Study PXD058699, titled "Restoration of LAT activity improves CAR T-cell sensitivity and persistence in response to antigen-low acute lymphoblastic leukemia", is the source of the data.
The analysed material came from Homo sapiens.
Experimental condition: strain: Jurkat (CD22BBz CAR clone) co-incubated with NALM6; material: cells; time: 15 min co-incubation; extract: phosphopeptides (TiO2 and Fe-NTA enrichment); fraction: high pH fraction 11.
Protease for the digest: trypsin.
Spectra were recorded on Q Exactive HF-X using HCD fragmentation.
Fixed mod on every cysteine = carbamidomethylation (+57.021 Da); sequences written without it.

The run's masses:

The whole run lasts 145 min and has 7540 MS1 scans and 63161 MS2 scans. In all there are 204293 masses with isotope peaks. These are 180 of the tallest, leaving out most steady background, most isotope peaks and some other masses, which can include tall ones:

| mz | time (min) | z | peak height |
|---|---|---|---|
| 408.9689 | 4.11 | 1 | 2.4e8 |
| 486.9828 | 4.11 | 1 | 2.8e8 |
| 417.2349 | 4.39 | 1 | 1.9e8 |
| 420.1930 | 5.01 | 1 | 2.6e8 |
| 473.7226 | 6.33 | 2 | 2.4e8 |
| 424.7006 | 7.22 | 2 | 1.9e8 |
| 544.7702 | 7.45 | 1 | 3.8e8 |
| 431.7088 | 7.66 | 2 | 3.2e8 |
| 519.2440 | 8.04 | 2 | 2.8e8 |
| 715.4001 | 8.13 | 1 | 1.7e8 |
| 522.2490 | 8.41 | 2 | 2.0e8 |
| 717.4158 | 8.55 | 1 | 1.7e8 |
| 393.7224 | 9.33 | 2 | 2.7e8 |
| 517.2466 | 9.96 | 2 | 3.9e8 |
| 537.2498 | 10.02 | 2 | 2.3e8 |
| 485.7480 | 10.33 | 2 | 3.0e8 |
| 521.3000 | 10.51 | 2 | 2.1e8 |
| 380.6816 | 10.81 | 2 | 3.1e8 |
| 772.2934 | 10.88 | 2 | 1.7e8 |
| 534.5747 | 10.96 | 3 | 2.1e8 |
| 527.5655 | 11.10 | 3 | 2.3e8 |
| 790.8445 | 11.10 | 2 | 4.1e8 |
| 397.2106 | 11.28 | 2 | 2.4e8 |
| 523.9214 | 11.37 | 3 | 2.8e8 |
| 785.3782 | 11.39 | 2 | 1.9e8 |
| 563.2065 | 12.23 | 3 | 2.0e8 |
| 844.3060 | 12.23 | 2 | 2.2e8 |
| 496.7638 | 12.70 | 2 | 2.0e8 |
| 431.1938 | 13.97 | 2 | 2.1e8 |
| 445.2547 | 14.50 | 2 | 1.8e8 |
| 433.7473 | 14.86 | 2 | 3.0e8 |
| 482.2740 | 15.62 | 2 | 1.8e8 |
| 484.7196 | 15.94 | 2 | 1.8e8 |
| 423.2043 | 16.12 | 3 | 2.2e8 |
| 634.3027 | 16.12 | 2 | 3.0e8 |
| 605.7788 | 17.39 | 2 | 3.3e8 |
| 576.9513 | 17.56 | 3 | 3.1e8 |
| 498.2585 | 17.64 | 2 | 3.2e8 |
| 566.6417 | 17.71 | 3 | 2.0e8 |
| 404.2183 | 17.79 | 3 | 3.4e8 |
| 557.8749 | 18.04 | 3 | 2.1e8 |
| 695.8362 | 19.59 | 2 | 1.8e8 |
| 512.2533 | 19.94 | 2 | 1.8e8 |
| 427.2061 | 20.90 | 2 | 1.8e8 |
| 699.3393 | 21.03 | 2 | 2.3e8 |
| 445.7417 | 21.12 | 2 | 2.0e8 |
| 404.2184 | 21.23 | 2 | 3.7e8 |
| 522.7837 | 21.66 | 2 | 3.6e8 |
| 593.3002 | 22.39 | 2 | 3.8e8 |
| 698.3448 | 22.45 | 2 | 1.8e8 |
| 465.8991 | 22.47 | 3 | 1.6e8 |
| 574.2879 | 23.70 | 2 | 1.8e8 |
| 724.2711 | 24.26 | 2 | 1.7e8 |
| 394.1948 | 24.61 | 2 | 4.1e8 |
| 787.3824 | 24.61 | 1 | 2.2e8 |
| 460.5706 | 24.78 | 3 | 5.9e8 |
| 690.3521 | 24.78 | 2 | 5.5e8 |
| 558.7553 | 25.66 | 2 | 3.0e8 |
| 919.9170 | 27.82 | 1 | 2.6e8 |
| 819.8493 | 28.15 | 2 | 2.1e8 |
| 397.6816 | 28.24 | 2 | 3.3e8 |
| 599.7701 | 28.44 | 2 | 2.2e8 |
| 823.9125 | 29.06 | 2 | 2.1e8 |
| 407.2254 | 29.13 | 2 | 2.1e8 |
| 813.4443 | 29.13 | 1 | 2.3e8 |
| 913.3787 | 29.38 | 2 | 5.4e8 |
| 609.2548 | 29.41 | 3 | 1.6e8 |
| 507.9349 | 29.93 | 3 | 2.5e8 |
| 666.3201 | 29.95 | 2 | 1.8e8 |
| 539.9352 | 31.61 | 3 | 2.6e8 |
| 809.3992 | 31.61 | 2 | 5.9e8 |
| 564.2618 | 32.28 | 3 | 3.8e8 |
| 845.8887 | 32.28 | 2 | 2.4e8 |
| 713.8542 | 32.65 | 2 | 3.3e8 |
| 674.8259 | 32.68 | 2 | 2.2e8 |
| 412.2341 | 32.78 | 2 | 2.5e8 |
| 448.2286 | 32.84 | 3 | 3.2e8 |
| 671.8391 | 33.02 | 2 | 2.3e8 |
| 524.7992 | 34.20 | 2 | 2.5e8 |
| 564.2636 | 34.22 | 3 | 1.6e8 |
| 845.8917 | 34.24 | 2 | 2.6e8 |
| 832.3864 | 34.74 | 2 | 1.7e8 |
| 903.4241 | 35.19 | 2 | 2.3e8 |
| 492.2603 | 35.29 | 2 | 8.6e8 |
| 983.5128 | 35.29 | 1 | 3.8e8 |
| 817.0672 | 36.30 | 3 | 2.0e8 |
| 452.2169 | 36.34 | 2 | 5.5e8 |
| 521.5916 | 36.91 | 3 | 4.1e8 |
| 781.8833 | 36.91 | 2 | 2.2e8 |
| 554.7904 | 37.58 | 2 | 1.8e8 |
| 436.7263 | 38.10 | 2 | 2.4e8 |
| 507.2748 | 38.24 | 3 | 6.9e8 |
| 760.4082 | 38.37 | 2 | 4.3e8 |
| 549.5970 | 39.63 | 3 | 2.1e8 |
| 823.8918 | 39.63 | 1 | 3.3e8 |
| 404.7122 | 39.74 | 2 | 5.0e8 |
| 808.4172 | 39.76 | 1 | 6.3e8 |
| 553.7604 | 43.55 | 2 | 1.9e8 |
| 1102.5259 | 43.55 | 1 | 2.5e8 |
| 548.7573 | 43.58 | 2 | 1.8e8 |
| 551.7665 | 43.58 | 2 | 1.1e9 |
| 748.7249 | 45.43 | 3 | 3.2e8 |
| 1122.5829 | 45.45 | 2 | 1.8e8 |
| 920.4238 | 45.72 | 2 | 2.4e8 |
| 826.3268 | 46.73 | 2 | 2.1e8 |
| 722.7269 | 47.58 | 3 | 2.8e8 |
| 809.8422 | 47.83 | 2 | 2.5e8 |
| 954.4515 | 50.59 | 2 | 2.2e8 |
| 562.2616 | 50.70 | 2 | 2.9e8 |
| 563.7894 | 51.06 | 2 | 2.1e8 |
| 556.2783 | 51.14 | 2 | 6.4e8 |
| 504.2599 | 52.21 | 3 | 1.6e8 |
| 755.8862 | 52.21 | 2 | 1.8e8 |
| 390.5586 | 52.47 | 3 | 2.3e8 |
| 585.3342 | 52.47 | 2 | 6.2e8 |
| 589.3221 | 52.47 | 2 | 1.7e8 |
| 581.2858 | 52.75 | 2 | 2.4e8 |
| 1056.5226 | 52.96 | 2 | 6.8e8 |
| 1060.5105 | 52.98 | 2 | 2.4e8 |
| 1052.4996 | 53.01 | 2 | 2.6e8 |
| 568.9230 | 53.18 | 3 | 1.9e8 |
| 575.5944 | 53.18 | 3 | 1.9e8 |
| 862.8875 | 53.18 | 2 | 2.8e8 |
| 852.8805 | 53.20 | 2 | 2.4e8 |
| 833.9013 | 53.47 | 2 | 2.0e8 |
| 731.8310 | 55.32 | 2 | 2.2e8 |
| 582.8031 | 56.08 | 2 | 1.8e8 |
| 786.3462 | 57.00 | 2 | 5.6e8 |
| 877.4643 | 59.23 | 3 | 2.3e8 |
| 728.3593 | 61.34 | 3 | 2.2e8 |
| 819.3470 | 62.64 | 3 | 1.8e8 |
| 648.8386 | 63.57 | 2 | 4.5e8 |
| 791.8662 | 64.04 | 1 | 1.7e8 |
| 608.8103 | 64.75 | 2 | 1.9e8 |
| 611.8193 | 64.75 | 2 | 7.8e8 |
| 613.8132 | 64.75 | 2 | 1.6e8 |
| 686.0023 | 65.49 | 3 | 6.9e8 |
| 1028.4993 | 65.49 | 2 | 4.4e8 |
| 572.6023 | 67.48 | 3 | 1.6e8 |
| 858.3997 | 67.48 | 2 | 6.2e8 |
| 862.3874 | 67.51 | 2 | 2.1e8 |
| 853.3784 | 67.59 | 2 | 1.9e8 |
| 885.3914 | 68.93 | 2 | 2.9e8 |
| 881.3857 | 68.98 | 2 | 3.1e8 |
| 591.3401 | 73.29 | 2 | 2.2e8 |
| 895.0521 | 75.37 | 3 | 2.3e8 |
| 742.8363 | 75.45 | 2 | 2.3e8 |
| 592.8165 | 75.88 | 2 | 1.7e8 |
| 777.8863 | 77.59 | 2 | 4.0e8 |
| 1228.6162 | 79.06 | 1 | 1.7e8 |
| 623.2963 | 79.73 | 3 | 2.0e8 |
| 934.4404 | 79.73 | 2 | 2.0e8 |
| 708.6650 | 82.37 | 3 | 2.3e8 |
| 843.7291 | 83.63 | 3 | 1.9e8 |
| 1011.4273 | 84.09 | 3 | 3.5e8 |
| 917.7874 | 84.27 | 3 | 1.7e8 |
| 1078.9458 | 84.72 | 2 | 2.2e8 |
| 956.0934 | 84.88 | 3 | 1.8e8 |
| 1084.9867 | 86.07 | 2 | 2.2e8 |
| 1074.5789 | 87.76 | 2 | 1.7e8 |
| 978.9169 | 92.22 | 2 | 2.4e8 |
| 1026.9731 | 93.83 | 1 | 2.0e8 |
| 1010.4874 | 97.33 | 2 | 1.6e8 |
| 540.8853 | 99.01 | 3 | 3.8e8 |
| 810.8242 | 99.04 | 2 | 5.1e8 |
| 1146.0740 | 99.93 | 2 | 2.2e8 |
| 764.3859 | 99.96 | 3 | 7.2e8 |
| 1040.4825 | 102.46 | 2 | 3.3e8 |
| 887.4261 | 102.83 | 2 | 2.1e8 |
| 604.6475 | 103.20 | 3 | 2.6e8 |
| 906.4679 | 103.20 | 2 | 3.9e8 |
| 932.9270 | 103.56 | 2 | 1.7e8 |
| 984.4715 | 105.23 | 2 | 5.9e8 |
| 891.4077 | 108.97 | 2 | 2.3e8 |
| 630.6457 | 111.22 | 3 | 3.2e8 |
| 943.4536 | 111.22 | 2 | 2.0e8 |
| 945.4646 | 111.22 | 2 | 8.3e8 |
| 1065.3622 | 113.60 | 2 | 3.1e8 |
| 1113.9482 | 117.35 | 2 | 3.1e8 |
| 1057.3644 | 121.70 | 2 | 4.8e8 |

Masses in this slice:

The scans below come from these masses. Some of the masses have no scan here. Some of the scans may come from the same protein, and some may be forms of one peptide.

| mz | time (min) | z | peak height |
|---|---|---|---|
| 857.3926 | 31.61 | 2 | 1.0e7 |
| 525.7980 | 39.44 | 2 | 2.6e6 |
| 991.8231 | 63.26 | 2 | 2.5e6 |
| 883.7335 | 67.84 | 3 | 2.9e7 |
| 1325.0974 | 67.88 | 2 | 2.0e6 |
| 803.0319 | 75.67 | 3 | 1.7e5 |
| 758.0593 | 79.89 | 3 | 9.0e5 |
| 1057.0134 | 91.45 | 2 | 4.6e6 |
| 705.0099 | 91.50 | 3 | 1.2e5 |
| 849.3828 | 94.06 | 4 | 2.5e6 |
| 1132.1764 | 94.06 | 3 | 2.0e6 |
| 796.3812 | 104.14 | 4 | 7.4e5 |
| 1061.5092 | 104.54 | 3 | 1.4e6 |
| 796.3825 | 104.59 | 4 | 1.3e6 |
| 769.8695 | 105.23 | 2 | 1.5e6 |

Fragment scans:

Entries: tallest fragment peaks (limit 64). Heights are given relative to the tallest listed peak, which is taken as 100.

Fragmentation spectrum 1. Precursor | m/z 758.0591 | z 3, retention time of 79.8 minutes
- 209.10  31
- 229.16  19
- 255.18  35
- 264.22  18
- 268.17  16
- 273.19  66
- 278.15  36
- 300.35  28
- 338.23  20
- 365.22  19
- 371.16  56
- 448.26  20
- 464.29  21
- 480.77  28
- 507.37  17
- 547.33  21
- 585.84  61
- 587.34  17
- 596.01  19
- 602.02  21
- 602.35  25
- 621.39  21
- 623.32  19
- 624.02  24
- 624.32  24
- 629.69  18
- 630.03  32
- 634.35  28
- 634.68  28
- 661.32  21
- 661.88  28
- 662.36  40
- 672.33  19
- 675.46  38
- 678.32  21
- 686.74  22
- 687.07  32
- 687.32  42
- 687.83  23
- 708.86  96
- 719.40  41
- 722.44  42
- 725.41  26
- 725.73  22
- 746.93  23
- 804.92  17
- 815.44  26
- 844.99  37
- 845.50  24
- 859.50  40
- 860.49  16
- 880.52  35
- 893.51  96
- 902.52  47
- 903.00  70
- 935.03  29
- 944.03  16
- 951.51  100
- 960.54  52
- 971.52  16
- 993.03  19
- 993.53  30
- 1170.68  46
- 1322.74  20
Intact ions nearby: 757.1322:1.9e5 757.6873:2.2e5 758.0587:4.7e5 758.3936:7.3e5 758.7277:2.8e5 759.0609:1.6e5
Peak labels: y2+ +LK[Label:2H(4)] 264.22, y6+ 621.39, y7+ +T 722.44, y8+ +H 859.50, y9+ +T 960.54, y9++ 480.77, y11+ +PI 1170.68, y11++ 585.84, y15++ 804.92, y18++ +PPV 951.51, y18+++ 634.68, b3+ +GK[Label:2H(4)]T[Phospho] 371.16, y18-H3PO4++ 902.52, y19-H3PO4++ 993.03, b3-H3PO4+ 273.19, parent-H3PO4+++ 725.41, internal PVA 268.17, internal PPVA 365.22, internal PPVAV 464.29, y19-H3PO4++ M+1 993.53
Peptide: GK[Label:2H(4)]T[Phospho]PPVAVTS[Phospho]PITHTAQSALK[Label:2H(4)] (weak, 60%); or GK[Label:2H(4)]T[Phospho]PPVAVT[Phospho]SPITHTAQSALK[Label:2H(4)] (very weak, 30%)
From: Neuron navigator 1 (NAV1, Q8NEY1)

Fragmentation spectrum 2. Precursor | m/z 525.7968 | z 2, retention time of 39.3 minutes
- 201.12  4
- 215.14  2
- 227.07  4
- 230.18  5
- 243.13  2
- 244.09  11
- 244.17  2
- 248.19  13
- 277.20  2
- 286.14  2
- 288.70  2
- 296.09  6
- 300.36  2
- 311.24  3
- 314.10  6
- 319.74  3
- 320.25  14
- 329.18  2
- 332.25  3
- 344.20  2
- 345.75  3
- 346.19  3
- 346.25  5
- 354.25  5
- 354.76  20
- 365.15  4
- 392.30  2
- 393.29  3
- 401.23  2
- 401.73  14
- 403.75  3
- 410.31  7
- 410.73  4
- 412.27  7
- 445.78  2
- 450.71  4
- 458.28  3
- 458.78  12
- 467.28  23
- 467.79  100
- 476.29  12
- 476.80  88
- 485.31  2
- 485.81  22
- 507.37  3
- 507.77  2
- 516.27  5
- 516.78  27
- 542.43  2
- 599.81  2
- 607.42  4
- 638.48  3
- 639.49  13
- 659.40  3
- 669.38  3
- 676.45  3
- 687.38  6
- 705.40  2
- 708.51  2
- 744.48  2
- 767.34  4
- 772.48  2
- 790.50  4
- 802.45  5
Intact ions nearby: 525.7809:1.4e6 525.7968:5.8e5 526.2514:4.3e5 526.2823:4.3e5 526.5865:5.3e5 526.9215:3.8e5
Peak labels: y3+ +VLR[Label:13C(6)] 393.29, y5+ +TI 607.42, y2-NH3+ 277.20, y6-H3PO4+ 676.45, y7-H3PO4+ 790.50, b3-H3PO4+ 346.19, b6-H3PO4+ 659.40, b7-H3PO4+ 772.48, parent-H3PO4++ 476.80
Peptide: R[Label:13C(6)]NS[Phospho]TIVLR[Label:13C(6)] (strong, 85%); or R[Label:13C(6)]NST[Phospho]IVLR[Label:13C(6)] (very weak, 5%)
From: Neuron navigator 1 (NAV1, Q8NEY1)

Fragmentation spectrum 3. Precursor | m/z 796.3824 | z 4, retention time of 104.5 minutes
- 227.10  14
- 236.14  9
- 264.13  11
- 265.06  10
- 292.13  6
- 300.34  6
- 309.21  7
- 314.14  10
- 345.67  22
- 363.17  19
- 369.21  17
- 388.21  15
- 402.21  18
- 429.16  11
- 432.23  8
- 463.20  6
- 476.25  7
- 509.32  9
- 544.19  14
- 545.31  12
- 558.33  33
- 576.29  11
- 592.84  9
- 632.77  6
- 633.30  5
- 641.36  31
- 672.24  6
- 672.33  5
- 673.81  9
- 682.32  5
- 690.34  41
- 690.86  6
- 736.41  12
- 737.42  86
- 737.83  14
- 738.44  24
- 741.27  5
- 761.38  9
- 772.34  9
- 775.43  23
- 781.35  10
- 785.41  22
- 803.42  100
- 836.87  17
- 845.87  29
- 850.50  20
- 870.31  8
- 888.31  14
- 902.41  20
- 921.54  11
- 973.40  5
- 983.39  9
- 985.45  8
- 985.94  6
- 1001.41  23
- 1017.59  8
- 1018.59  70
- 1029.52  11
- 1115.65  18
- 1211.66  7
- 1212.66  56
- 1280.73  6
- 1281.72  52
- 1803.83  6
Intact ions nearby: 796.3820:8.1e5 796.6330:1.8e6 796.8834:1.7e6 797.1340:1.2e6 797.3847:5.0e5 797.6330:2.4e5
Peak labels: y3+ +SAK[Label:2H(4)] 309.21, y5+ +SL 509.32, y7+ +PM 737.42, y7++ 369.21, y8+ +L 850.50, y9+ +A 921.54, y10+ +P 1018.59, y11+ +P 1115.65, y11++ 558.33, b4+ 463.20, b5+ +I 576.29, b7+ +GG 690.34, b7++ 345.67, b8+ +L 803.42, b8++ 402.21, b10+ +PE 1029.52, b13++ +SDD 673.81, b14++ +Q 737.83, b15++ +S 781.35, b16++ +E 845.87, b17+ +L 1803.83, b17++ 902.41, y12-H3PO4++ 592.84, y13-H3PO4+ 1281.72, y13-H3PO4++ 641.36, b7-H2O+ 672.33, b8-H2O+ 785.41, b15-H2O++ 772.34, b16-H2O++ 836.87, b19-H3PO4++ 985.45, internal PE 227.10, internal PS[Phospho] 265.06, internal PES 314.14, internal PESD 429.16, internal PESDD 544.19
Peptide: HSHTIGGLPESDDQSELPS[Phospho]PPALPMSLSAK[Label:2H(4)] (very strong, 99%)
From: Neuron navigator 1 (NAV1, Q8NEY1)

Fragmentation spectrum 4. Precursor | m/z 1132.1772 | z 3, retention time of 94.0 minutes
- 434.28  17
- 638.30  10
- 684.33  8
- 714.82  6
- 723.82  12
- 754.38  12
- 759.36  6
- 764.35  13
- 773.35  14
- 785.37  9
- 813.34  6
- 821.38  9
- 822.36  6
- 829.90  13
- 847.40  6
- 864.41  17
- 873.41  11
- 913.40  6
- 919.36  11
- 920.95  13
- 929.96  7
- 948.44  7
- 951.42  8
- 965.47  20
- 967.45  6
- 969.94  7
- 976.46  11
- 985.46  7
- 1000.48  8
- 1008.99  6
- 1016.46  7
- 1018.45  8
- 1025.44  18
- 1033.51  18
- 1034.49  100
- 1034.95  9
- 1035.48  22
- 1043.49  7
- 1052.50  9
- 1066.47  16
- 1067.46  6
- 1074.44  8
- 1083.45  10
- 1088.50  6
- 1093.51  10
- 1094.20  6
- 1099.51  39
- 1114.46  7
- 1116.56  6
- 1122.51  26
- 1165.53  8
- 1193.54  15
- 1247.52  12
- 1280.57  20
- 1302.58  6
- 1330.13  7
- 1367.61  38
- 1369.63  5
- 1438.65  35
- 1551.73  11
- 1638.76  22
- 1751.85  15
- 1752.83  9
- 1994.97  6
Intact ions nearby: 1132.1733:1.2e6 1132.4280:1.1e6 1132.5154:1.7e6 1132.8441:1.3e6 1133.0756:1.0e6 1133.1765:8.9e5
Peak labels: y6+ 684.33, y7+ +Y 847.40, y8+ +T 948.44, y9+ +S 1035.48, y10+ +S 1122.51, y11+ +A 1193.54, y12+ +S 1280.57, y13+ +S 1367.61, y14+ +A 1438.65, y15+ +L 1551.73, y16+ +S 1638.76, y17+ +L 1751.85, y20+ +GSV 1994.97, y26++ 1330.13, b15++ 822.36, y9-NH3+ 1018.45, b6-H3PO4+ 638.30, b9-H3PO4+ 951.42, b10-H3PO4+ 1066.47, b11-H3PO4+ 1165.53, b12-H3PO4+ 1302.58, b14-H3PO4++ 723.82, b15-H3PO4++ 773.35, b15-H2O++ 813.34, b16-H3PO4++ 829.90, b17-H3PO4++ 873.41, b17-H2O++ 913.40, b18-H3PO4++ 929.96, b18-H2O++ 969.94, b19-H3PO4++ 965.47, b20-H3PO4++ 1008.99, b21-H3PO4++ 1052.50, parent-H3PO4+++ 1099.51
Peptide: SGS[Phospho]FR[Label:13C(6)]DPTDDVHGSVLSLASSASSTYSSAEER[Label:13C(6)] (weak, 60%); or S[Phospho]GSFR[Label:13C(6)]DPTDDVHGSVLSLASSASSTYSSAEER[Label:13C(6)] (very weak, 35%)
From: Neuron navigator 1 (NAV1, Q8NEY1)

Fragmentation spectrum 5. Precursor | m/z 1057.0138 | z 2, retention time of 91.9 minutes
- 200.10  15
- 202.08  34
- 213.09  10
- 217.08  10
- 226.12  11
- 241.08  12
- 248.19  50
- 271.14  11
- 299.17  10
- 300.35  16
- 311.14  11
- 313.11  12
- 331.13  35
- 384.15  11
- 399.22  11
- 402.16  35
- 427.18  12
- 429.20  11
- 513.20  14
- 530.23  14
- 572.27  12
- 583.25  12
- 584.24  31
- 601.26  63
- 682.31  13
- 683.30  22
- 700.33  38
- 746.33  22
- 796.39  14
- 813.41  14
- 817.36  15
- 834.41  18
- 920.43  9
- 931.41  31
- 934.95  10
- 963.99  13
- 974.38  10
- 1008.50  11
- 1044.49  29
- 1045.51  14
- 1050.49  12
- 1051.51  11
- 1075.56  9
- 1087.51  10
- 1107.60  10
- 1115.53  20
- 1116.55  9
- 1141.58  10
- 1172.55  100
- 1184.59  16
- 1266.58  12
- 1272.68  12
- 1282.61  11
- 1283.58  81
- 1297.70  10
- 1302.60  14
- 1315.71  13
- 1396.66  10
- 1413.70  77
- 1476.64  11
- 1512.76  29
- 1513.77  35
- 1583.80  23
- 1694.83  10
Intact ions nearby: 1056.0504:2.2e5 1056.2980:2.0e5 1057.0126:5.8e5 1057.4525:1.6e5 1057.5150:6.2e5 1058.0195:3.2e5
Peak labels: y2+ +PK[Label:2H(4)] 248.19, y3+ +T[Phospho] 429.20, y6+ +SET 746.33, y7+ +A 817.36, y8+ +N 931.41, y9+ +L 1044.49, y10+ +A 1115.53, y11+ +G 1172.55, y13+ +IQ 1413.70, y14+ +V 1512.76, b2+ +NS 202.08, b3+ +E 331.13, b4+ +A 402.16, b6+ +QA 601.26, b7+ +V 700.33, b8+ +I 813.41, y12-H2O+ 1282.61, y12-NH3+ 1283.58, y13-H3PO4+ 1315.71, y13-NH3+ 1396.66, y16-NH3+ 1694.83, b3-H2O+ 313.11, b4-H2O+ 384.15, b5-NH3+ 513.20, b6-H2O+ 583.25, b6-NH3+ 584.24, b7-H2O+ 682.31, b7-NH3+ 683.30, b8-NH3+ 796.39, b11-H2O+ 1051.51, internal AQ 200.10, internal SE 217.08, internal AQA 271.14, internal QAV 299.17, y14+ M+1 1513.77
Peptide: NSEAQAVIQGALNASETT[Phospho]PK[Label:2H(4)] (very strong, 98%)
From: Neuron navigator 1 (NAV1, Q8NEY1)

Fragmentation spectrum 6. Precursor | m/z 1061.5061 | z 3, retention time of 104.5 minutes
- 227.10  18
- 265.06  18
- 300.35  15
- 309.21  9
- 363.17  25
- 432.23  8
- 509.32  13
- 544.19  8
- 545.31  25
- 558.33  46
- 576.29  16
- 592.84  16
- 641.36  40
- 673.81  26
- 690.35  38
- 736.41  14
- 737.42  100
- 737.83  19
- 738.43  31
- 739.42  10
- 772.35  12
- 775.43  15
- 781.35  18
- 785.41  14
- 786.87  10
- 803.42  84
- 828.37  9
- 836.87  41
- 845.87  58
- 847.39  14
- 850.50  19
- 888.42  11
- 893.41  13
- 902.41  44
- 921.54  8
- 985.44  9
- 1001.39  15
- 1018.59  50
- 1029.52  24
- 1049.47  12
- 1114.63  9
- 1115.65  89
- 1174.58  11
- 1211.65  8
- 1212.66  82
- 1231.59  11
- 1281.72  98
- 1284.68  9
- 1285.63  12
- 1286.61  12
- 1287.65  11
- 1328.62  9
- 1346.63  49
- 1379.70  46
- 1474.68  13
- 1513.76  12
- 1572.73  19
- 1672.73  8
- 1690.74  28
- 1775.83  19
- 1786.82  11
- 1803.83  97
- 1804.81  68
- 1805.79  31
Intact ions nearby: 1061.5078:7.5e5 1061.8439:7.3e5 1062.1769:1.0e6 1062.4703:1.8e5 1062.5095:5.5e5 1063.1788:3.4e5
Same neutral mass as scan 3, at another charge and at about the same time. Recurring here: scan 3's y3+, y5+, y7+, y8+, y9+, y10+, y11+ and y11++.
Peak labels: y3+ +SAK[Label:2H(4)] 309.21, y5+ +SL 509.32, y7+ +PM 737.42, y8+ +L 850.50, y9+ +A 921.54, y10+ +P 1018.59, y11+ +P 1115.65, y11++ 558.33, y13+ +PS[Phospho] 1379.70, y13++ 690.35, b5+ 576.29, b8+ +GGL 803.42, b10+ +PE 1029.52, b12+ +SD 1231.59, b13++ +D 673.81, b14+ +Q 1474.68, b14++ 737.83, b15++ +S 781.35, b16+ +E 1690.74, b16++ 845.87, b17+ +L 1803.83, b17++ 902.41, y12-H3PO4++ 592.84, y13-H3PO4+ 1281.72, y13-H3PO4++ 641.36, b8-H2O+ 785.41, b15-H2O++ 772.35, b16-H2O+ 1672.73, b16-H2O++ 836.87, b17-NH3+ 1786.82, b17-H2O++ 893.41, b19-H3PO4++ 985.44, b23-H3PO4++ 1174.58, b25-H2O++ 1328.62, a8+ 775.43, a17+ 1775.83, internal PE 227.10, internal PS[Phospho] 265.06, internal PESDD 544.19
Peptide: HSHTIGGLPESDDQSELPS[Phospho]PPALPMSLSAK[Label:2H(4)] (very strong, 99%)
From: Neuron navigator 1 (NAV1, Q8NEY1)

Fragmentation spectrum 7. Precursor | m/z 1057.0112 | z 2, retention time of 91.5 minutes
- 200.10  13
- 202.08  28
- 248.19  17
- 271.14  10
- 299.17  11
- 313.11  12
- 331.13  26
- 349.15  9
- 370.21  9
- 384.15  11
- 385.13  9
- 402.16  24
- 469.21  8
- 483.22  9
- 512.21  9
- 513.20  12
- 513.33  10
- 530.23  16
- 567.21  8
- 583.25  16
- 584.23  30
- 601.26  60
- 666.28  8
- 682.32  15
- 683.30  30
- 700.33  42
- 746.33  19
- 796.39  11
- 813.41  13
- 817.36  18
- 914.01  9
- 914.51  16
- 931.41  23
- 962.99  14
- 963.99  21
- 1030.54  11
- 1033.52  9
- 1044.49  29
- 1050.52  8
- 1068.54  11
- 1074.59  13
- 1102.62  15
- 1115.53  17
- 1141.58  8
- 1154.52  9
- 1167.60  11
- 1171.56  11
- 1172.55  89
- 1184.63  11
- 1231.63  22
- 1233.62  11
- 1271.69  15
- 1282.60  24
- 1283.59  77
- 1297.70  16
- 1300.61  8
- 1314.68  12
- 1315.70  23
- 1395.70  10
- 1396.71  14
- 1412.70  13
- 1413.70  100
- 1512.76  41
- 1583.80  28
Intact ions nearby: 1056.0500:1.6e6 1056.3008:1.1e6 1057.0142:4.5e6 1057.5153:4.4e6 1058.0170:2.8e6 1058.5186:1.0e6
The same precursor as scan 5 and at about the same time. The peaks in common include that scan's y6+, y7+, y8+, y9+, y10+, y11+, y13+ and y14+.
Peak labels: y2+ +PK[Label:2H(4)] 248.19, y6+ 746.33, y7+ +A 817.36, y8+ +N 931.41, y9+ +L 1044.49, y10+ +A 1115.53, y11+ +G 1172.55, y12+ +Q 1300.61, y13+ +I 1413.70, y14+ +V 1512.76, y15+ +A 1583.80, b2+ +NS 202.08, b3+ +E 331.13, b4+ +A 402.16, b6+ +QA 601.26, b7+ +V 700.33, b8+ +I 813.41, y12-H2O+ 1282.60, y12-NH3+ 1283.59, y13-H2O+ 1395.70, b3-H2O+ 313.11, b4-H2O+ 384.15, b4-NH3+ 385.13, b5-H2O+ 512.21, b5-NH3+ 513.20, b6-H2O+ 583.25, b6-NH3+ 584.23, b7-H2O+ 682.32, b7-NH3+ 683.30, b8-NH3+ 796.39, internal AQ 200.10, internal AQA 271.14, internal QAV 299.17, internal AQAV 370.21, y13-H2O+ M+1 1396.71
Peptide: NSEAQAVIQGALNASETT[Phospho]PK[Label:2H(4)] (moderate, 80%); or NSEAQAVIQGALNASET[Phospho]TPK[Label:2H(4)] (very weak, 15%)
From: Neuron navigator 1 (NAV1, Q8NEY1)

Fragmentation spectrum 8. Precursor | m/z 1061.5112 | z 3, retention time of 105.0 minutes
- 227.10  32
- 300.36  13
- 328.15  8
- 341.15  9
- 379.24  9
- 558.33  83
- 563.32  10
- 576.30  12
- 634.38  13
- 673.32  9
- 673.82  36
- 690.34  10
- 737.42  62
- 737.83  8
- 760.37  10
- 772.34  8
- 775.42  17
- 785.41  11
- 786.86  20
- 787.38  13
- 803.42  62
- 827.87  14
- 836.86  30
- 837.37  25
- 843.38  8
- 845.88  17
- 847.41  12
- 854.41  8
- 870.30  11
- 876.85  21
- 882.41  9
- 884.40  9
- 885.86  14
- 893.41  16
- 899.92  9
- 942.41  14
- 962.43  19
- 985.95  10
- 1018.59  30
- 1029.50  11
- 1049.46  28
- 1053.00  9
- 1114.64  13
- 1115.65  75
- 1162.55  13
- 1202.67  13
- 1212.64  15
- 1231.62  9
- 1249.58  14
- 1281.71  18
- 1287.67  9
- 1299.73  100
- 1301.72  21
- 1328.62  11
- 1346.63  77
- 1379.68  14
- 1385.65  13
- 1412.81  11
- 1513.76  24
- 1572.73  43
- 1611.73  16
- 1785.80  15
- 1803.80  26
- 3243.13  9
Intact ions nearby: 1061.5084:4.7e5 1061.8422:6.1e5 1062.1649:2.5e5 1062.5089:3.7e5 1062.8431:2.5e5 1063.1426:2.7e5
Same neutral mass as scan 3, in a different charge state and at about the same time. A modification may sit on another residue here, which would move the fragments between the two sites. Shared peaks include that scan's b7+, b8+, b10+, b14++, y7+, y10+, y11+ and y11++.
Peak labels: y7+ 737.42, y10+ +PAL 1018.59, y11+ +P 1115.65, y11++ 558.33, y12+ +S 1202.67, y13+ +P 1299.73, y14+ +L 1412.81, b5+ 576.30, b7+ +GG 690.34, b8+ +L 803.42, b10+ +PE 1029.50, b14++ 737.83, b16++ +S[Phospho]E 885.86, b17++ +L 942.41, y13-H2O+ 1281.71, b8-H2O+ 785.41, b15-H3PO4++ 772.34, b16-H3PO4++ 836.86, b16-H2O++ 876.85, b17-H3PO4+ 1785.80, b17-H3PO4++ 893.41, a8+ 775.42, internal PE 227.10, internal PPAL 379.24, internal PSPPAL 563.32
Peptide: HSHTIGGLPESDDQS[Phospho]ELPSPPALPMSLSAK[Label:2H(4)] (weak, 60%); or HSHTIGGLPES[Phospho]DDQSELPSPPALPMSLSAK[Label:2H(4)] (very weak, 30%)
From: Neuron navigator 1 (NAV1, Q8NEY1)

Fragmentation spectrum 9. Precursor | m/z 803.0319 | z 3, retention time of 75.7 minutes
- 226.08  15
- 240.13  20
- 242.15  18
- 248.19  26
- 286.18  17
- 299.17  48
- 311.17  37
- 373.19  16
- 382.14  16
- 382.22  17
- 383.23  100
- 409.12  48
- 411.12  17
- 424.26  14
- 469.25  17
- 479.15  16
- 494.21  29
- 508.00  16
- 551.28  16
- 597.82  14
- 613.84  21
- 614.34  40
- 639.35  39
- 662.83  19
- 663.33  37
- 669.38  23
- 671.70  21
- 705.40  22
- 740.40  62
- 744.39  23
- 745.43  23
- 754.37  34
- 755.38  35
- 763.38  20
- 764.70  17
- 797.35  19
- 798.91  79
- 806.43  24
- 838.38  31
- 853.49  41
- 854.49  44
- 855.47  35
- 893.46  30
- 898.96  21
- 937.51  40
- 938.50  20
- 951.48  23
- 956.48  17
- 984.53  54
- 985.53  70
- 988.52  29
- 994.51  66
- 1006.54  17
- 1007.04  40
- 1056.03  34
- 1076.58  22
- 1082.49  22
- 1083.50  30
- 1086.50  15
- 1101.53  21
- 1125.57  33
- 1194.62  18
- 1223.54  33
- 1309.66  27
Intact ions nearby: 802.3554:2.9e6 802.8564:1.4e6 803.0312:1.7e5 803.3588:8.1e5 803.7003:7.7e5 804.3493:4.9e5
Peak labels: y4+ 382.22, y7+ +SSI 669.38, y8+ +H 806.43, y9+ +S 893.46, y10+ +T 994.51, y12+ +SI 1194.62, y12++ 597.82, b2-NH3+ 226.08, parent-NH3+++ 797.35
Peptide: QNSSDS[Phospho]ISSLNSITSHSSIGSSK[Label:2H(4)] (very weak, 30%); or QNSS[Phospho]DSISSLNSITSHSSIGSSK[Label:2H(4)] (very weak, 15%); or QNS[Phospho]SDSISSLNSITSHSSIGSSK[Label:2H(4)] (very weak, 10%); or QNSSDSISS[Phospho]LNSITSHSSIGSSK[Label:2H(4)] (very weak, 10%); or something unlisted (very weak, 35%)
From: Neuron navigator 1 (NAV1, Q8NEY1), if the peptide is right

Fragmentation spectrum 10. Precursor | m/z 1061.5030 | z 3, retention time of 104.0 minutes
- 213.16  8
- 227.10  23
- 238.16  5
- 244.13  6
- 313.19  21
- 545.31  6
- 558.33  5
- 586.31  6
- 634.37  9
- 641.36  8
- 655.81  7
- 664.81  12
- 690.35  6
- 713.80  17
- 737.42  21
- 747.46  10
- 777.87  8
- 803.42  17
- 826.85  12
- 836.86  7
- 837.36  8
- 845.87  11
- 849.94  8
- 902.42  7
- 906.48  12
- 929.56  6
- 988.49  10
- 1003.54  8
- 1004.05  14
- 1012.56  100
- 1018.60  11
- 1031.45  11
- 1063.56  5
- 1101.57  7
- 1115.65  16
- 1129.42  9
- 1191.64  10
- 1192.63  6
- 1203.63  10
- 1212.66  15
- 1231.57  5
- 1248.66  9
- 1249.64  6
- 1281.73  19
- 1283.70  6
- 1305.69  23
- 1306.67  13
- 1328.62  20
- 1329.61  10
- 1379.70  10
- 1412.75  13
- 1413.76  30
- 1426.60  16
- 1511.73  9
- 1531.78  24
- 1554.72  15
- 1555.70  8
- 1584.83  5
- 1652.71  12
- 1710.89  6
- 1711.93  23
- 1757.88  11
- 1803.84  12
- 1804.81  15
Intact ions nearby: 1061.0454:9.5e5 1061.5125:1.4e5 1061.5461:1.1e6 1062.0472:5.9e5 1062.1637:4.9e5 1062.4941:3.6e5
The same precursor as scan 6 and at about the same time. Shared peaks include scan 6's b17+, b17++, y7+, y10+, y11+, y11++, y13+ and y13++.
Peak labels: y7+ 737.42, y10+ +PAL 1018.60, y11+ +P 1115.65, y11++ 558.33, y13+ +PS[Phospho] 1379.70, y13++ 690.35, b8+ 803.42, b12+ 1231.57, b16++ 845.87, b17+ +L 1803.84, b17++ 902.42, y13-H3PO4+ 1281.73, y13-H3PO4++ 641.36, b13-H2O++ 664.81, b16-H2O++ 836.86, b16-NH3++ 837.36, b25-H2O++ 1328.62
Peptide: HSHTIGGLPESDDQSELPS[Phospho]PPALPMSLSAK[Label:2H(4)] (weak, 60%); or something unlisted (weak, 40%)
From: Neuron navigator 1 (NAV1, Q8NEY1), if the peptide is right

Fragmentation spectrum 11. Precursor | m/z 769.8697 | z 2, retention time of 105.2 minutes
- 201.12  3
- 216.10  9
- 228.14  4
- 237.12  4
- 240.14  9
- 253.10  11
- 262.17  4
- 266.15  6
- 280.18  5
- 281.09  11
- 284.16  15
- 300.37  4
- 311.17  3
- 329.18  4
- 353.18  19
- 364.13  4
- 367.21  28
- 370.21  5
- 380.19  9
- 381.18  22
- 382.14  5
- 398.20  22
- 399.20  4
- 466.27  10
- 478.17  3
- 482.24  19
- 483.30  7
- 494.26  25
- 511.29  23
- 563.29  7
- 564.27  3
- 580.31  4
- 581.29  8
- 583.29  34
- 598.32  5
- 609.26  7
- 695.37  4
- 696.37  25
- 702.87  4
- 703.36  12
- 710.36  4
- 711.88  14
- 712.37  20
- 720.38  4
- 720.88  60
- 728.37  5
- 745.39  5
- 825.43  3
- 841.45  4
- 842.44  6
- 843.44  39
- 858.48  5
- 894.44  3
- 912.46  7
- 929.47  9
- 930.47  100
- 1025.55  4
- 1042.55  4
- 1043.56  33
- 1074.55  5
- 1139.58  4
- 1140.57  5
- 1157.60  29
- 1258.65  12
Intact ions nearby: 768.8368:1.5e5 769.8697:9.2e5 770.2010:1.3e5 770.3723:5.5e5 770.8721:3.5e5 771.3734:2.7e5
Peak labels: y2+ +EK[Label:2H(4)] 280.18, y3+ +S 367.21, y4+ +D 482.24, y5+ +T 583.29, y6+ +L 696.37, y7+ +F 843.44, y8+ +S 930.47, y9+ +L 1043.56, y10+ +N 1157.60, y11+ +T 1258.65, b2+ +S[Phospho]L 281.09, b3+ +T 382.14, b5+ +NL 609.26, y2-H2O+ 262.17, y7-H2O+ 825.43, y8-H2O+ 912.46, y9-H2O+ 1025.55, y10-NH3+ 1140.57, b3-H3PO4+ 284.16, b3-H2O+ 364.13, b4-H3PO4+ 398.20, b4-H2O+ 478.17, b5-H3PO4+ 511.29, b6-H3PO4+ 598.32, b7-H3PO4+ 745.39, b8-H3PO4+ 858.48, b10-H3PO4+ 1074.55, a2+ 253.10, parent-H3PO4++ 720.88, internal LS 201.12, internal TN 216.10, internal NL 228.14, internal LTN-H2O 311.17, internal LTN 329.18
Peptide: S[Phospho]LTNLSFLTDSEK[Label:2H(4)] (very strong, 99%)
From: Neuron navigator 1 (NAV1, Q8NEY1)

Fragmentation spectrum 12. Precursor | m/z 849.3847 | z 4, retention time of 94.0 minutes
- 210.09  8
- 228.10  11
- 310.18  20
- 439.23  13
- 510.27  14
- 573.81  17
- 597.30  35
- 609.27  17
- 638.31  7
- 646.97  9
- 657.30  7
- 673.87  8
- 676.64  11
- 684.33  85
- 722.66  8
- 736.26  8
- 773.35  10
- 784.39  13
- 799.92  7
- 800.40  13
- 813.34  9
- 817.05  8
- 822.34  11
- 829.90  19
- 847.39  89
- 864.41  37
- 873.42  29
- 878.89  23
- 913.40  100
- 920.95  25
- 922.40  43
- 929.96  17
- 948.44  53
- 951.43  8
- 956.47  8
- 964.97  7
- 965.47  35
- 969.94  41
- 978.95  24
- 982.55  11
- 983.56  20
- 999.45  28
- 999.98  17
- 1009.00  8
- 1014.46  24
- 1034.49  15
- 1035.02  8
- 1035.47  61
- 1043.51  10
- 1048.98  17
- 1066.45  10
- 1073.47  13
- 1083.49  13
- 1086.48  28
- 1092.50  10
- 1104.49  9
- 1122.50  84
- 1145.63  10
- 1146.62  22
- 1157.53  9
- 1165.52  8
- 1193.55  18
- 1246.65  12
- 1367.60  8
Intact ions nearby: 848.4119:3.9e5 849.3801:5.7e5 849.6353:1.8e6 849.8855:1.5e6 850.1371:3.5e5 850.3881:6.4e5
Peak labels: y2+ +ER[Label:13C(6)] 310.18, y3+ +E 439.23, y4+ +A 510.27, y5+ +S 597.30, y6+ +S 684.33, y7+ +Y 847.39, y8+ +T 948.44, y9+ +S 1035.47, y10+ +S 1122.50, y11+ +A 1193.55, y13+ +SS 1367.60, b15++ 822.34, b16++ +L 878.89, b17++ +S 922.40, b18++ +L 978.95, b19++ +A 1014.46, b19+++ 676.64, y10-H2O+ 1104.49, b6-H3PO4+ 638.31, b9-H3PO4+ 951.43, b10-H3PO4+ 1066.45, b11-H3PO4+ 1165.52, b15-H3PO4++ 773.35, b15-H2O++ 813.34, b16-H3PO4++ 829.90, b17-H3PO4++ 873.42, b17-H2O++ 913.40, b18-H3PO4++ 929.96, b18-H2O++ 969.94, b19-H3PO4++ 965.47, b20-H3PO4++ 1009.00, b20-H2O++ 1048.98, b21-H2O++ 1092.50
Peptide: SGS[Phospho]FR[Label:13C(6)]DPTDDVHGSVLSLASSASSTYSSAEER[Label:13C(6)] (moderate, 65%); or S[Phospho]GSFR[Label:13C(6)]DPTDDVHGSVLSLASSASSTYSSAEER[Label:13C(6)] (very weak, 25%); or SGSFR[Label:13C(6)]DPT[Phospho]DDVHGSVLSLASSASSTYSSAEER[Label:13C(6)] (very weak, 5%)
From: Neuron navigator 1 (NAV1, Q8NEY1)

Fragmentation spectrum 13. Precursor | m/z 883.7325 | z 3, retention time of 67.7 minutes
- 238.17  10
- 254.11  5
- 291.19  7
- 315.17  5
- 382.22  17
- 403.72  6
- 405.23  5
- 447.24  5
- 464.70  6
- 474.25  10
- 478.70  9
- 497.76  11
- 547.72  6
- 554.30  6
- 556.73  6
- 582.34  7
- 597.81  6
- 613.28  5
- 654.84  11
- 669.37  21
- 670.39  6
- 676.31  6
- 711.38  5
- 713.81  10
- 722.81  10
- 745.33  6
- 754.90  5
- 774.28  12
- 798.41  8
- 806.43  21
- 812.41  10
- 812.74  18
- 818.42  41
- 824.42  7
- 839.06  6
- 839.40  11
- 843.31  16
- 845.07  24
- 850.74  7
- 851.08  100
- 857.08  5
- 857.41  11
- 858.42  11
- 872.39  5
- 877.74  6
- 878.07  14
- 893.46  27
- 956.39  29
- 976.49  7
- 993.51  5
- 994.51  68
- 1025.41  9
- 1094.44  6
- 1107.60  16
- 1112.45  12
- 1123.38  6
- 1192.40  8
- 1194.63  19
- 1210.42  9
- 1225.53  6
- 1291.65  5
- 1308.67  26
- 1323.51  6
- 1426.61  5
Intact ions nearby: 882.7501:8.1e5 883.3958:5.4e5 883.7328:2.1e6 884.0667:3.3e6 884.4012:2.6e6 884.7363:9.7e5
Peak labels: y2+ +SK[Label:2H(4)] 238.17, y4+ +GS 382.22, y6+ +SI 582.34, y7+ +S 669.37, y8+ +H 806.43, y8++ 403.72, y9+ +S 893.46, y9++ 447.24, y10+ +T 994.51, y10++ 497.76, y11+ +I 1107.60, y11++ 554.30, y12+ +S 1194.63, y12++ 597.81, y13+ +N 1308.67, y13++ 654.84, y14++ +L 711.38, y15++ +S 754.90, y16++ +S 798.41, b2+ +R[Label:13C(6)]Q 291.19, b3+ +N 405.23, b6+ +S[Phospho]SD 774.28, y10-H2O+ 976.49, y13-NH3+ 1291.65, b4-H3PO4+ 474.25, b6-H3PO4+ 676.31, b7-H3PO4+ 843.31, b8-H3PO4+ 956.39, b8-H3PO4++ 478.70, b9-H2O+ 1123.38, b10-H2O+ 1210.42, b11-H2O+ 1323.51, b13-H3PO4++ 722.81, parent-H3PO4+++ 851.08, parent-NH3+++ 878.07, internal SLN 315.17
Peptide: R[Label:13C(6)]QNS[Phospho]SDS[Phospho]ISSLNSITSHSSIGSSK[Label:2H(4)] (moderate, 80%); or R[Label:13C(6)]QNSS[Phospho]DS[Phospho]ISSLNSITSHSSIGSSK[Label:2H(4)] (very weak, 15%)
From: Neuron navigator 1 (NAV1, Q8NEY1)

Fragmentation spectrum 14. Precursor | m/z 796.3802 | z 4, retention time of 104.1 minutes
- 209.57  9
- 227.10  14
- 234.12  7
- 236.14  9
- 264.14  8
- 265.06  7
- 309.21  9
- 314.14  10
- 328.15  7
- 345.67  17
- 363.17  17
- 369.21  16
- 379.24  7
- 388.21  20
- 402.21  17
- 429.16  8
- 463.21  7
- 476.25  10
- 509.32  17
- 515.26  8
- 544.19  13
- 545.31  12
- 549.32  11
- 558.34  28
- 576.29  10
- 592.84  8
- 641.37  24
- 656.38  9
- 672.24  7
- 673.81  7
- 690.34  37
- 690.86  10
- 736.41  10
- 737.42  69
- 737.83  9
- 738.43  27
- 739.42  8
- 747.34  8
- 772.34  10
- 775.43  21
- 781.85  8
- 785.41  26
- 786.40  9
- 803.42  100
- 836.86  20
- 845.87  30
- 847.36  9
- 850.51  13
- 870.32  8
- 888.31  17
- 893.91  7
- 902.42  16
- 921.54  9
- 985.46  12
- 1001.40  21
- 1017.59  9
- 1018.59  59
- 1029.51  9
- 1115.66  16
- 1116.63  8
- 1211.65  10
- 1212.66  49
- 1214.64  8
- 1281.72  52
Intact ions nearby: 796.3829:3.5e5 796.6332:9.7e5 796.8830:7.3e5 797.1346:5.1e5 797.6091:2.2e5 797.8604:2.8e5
Same neutral mass as scan 6, in a different charge state and at about the same time. Shared peaks include that scan's y3+, y5+, y7+, y8+, y9+, y10+, y11+ and y11++.
Peak labels: y3+ +SAK[Label:2H(4)] 309.21, y5+ +SL 509.32, y7+ +PM 737.42, y7++ 369.21, y8+ +L 850.51, y9+ +A 921.54, y10+ +P 1018.59, y11+ +P 1115.66, y11++ 558.34, b4+ 463.21, b5+ +I 576.29, b7+ +GG 690.34, b7++ 345.67, b8+ +L 803.42, b8++ 402.21, b10+ +PE 1029.51, b10++ 515.26, b13++ +SDD 673.81, b14++ +Q 737.83, b16++ +SE 845.87, b17++ +L 902.42, y11-H2O++ 549.32, y12-H3PO4++ 592.84, y13-H3PO4+ 1281.72, y13-H3PO4++ 641.37, b8-H2O+ 785.41, b15-H2O++ 772.34, b16-H2O++ 836.86, b17-NH3++ 893.91, b19-H3PO4++ 985.46, a8+ 775.43, internal PE 227.10, internal PS[Phospho] 265.06, internal PES 314.14, internal PPAL 379.24, internal PESD 429.16, internal PESDD 544.19
Peptide: HSHTIGGLPESDDQSELPS[Phospho]PPALPMSLSAK[Label:2H(4)] (very strong, 99%)
From: Neuron navigator 1 (NAV1, Q8NEY1)

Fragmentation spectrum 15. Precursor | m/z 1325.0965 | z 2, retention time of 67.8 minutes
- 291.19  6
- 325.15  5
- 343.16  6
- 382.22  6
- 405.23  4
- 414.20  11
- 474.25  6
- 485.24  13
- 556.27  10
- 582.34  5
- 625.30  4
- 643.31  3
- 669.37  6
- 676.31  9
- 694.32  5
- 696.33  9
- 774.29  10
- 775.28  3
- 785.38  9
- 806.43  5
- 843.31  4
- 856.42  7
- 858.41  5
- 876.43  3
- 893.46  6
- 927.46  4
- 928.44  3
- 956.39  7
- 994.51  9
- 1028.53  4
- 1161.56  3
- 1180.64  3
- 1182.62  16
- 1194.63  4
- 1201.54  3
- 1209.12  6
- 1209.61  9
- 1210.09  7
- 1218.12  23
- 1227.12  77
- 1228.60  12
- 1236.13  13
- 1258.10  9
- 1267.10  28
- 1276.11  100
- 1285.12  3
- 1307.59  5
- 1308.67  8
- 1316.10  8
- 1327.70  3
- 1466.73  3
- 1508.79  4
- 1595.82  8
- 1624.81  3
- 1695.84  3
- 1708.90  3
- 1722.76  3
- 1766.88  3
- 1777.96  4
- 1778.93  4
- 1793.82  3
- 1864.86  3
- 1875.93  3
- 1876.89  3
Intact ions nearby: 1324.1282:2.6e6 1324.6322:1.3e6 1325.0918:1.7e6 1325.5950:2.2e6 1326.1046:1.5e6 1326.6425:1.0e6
Peak labels: y4+ 382.22, y6+ +SI 582.34, y7+ +S 669.37, y8+ +H 806.43, y9+ +S 893.46, y10+ +T 994.51, y12+ +SI 1194.63, y13+ +N 1308.67, y15+ +SL 1508.79, y16+ +S 1595.82, y17+ +I 1708.90, b2+ +R[Label:13C(6)]Q 291.19, b3+ +N 405.23, b6+ +S[Phospho]SD 774.29, y9-NH3+ 876.43, b4-H3PO4+ 474.25, b6-H3PO4+ 676.31, b7-H3PO4+ 843.31, b8-H3PO4+ 956.39, parent-H3PO4++ 1276.11, parent-H2O++ 1316.10
Peptide: R[Label:13C(6)]QNS[Phospho]SDS[Phospho]ISSLNSITSHSSIGSSK[Label:2H(4)] (moderate, 80%); or R[Label:13C(6)]QNSS[Phospho]DS[Phospho]ISSLNSITSHSSIGSSK[Label:2H(4)] (very weak, 15%)
From: Neuron navigator 1 (NAV1, Q8NEY1)

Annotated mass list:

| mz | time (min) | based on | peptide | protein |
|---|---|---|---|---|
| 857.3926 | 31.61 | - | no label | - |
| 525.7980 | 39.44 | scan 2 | R[Label:13C(6)]NS[Phospho]TIVLR[Label:13C(6)] (site uncertain) | NAV1 |
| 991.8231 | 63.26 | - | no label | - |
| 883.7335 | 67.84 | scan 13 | R[Label:13C(6)]QNS[Phospho]SDS[Phospho]ISSLNSITSHSSIGSSK[Label:2H(4)] (site uncertain) | NAV1 |
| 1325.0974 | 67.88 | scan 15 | R[Label:13C(6)]QNS[Phospho]SDS[Phospho]ISSLNSITSHSSIGSSK[Label:2H(4)] (site uncertain) | NAV1 |
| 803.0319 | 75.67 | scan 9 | QNSSDS[Phospho]ISSLNSITSHSSIGSSK[Label:2H(4)] (only a guess) | NAV1, if the peptide is right |
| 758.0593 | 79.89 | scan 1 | GK[Label:2H(4)]T[Phospho]PPVAVTS[Phospho]PITHTAQSALK[Label:2H(4)] (site uncertain) | NAV1 |
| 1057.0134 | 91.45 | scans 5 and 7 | NSEAQAVIQGALNASETT[Phospho]PK[Label:2H(4)] | NAV1 |
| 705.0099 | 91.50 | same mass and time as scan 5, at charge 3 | NSEAQAVIQGALNASETT[Phospho]PK[Label:2H(4)] | NAV1 |
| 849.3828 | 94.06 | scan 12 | SGS[Phospho]FR[Label:13C(6)]DPTDDVHGSVLSLASSASSTYSSAEER[Label:13C(6)] (site uncertain) | NAV1 |
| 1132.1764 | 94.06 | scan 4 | SGS[Phospho]FR[Label:13C(6)]DPTDDVHGSVLSLASSASSTYSSAEER[Label:13C(6)] (site uncertain) | NAV1 |
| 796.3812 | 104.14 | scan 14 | HSHTIGGLPESDDQSELPS[Phospho]PPALPMSLSAK[Label:2H(4)] | NAV1 |
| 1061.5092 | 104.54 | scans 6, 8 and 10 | HSHTIGGLPESDDQSELPS[Phospho]PPALPMSLSAK[Label:2H(4)] | NAV1 |
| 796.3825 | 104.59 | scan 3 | HSHTIGGLPESDDQSELPS[Phospho]PPALPMSLSAK[Label:2H(4)] | NAV1 |
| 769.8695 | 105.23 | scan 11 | S[Phospho]LTNLSFLTDSEK[Label:2H(4)] | NAV1 |

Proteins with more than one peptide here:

- Scans 1, 2, 3, 4, 5, 6, 7, 8, 11, 12, 13, 14 and 15: 7 peptides of Neuron navigator 1 (NAV1, Q8NEY1). These scans cover residues 90-102, 450-457, 532-552, 963-992, 1046-1077, 1153-1172 and 1178-1201 of its 1877 residues. Scans 9 and 10 may belong here too.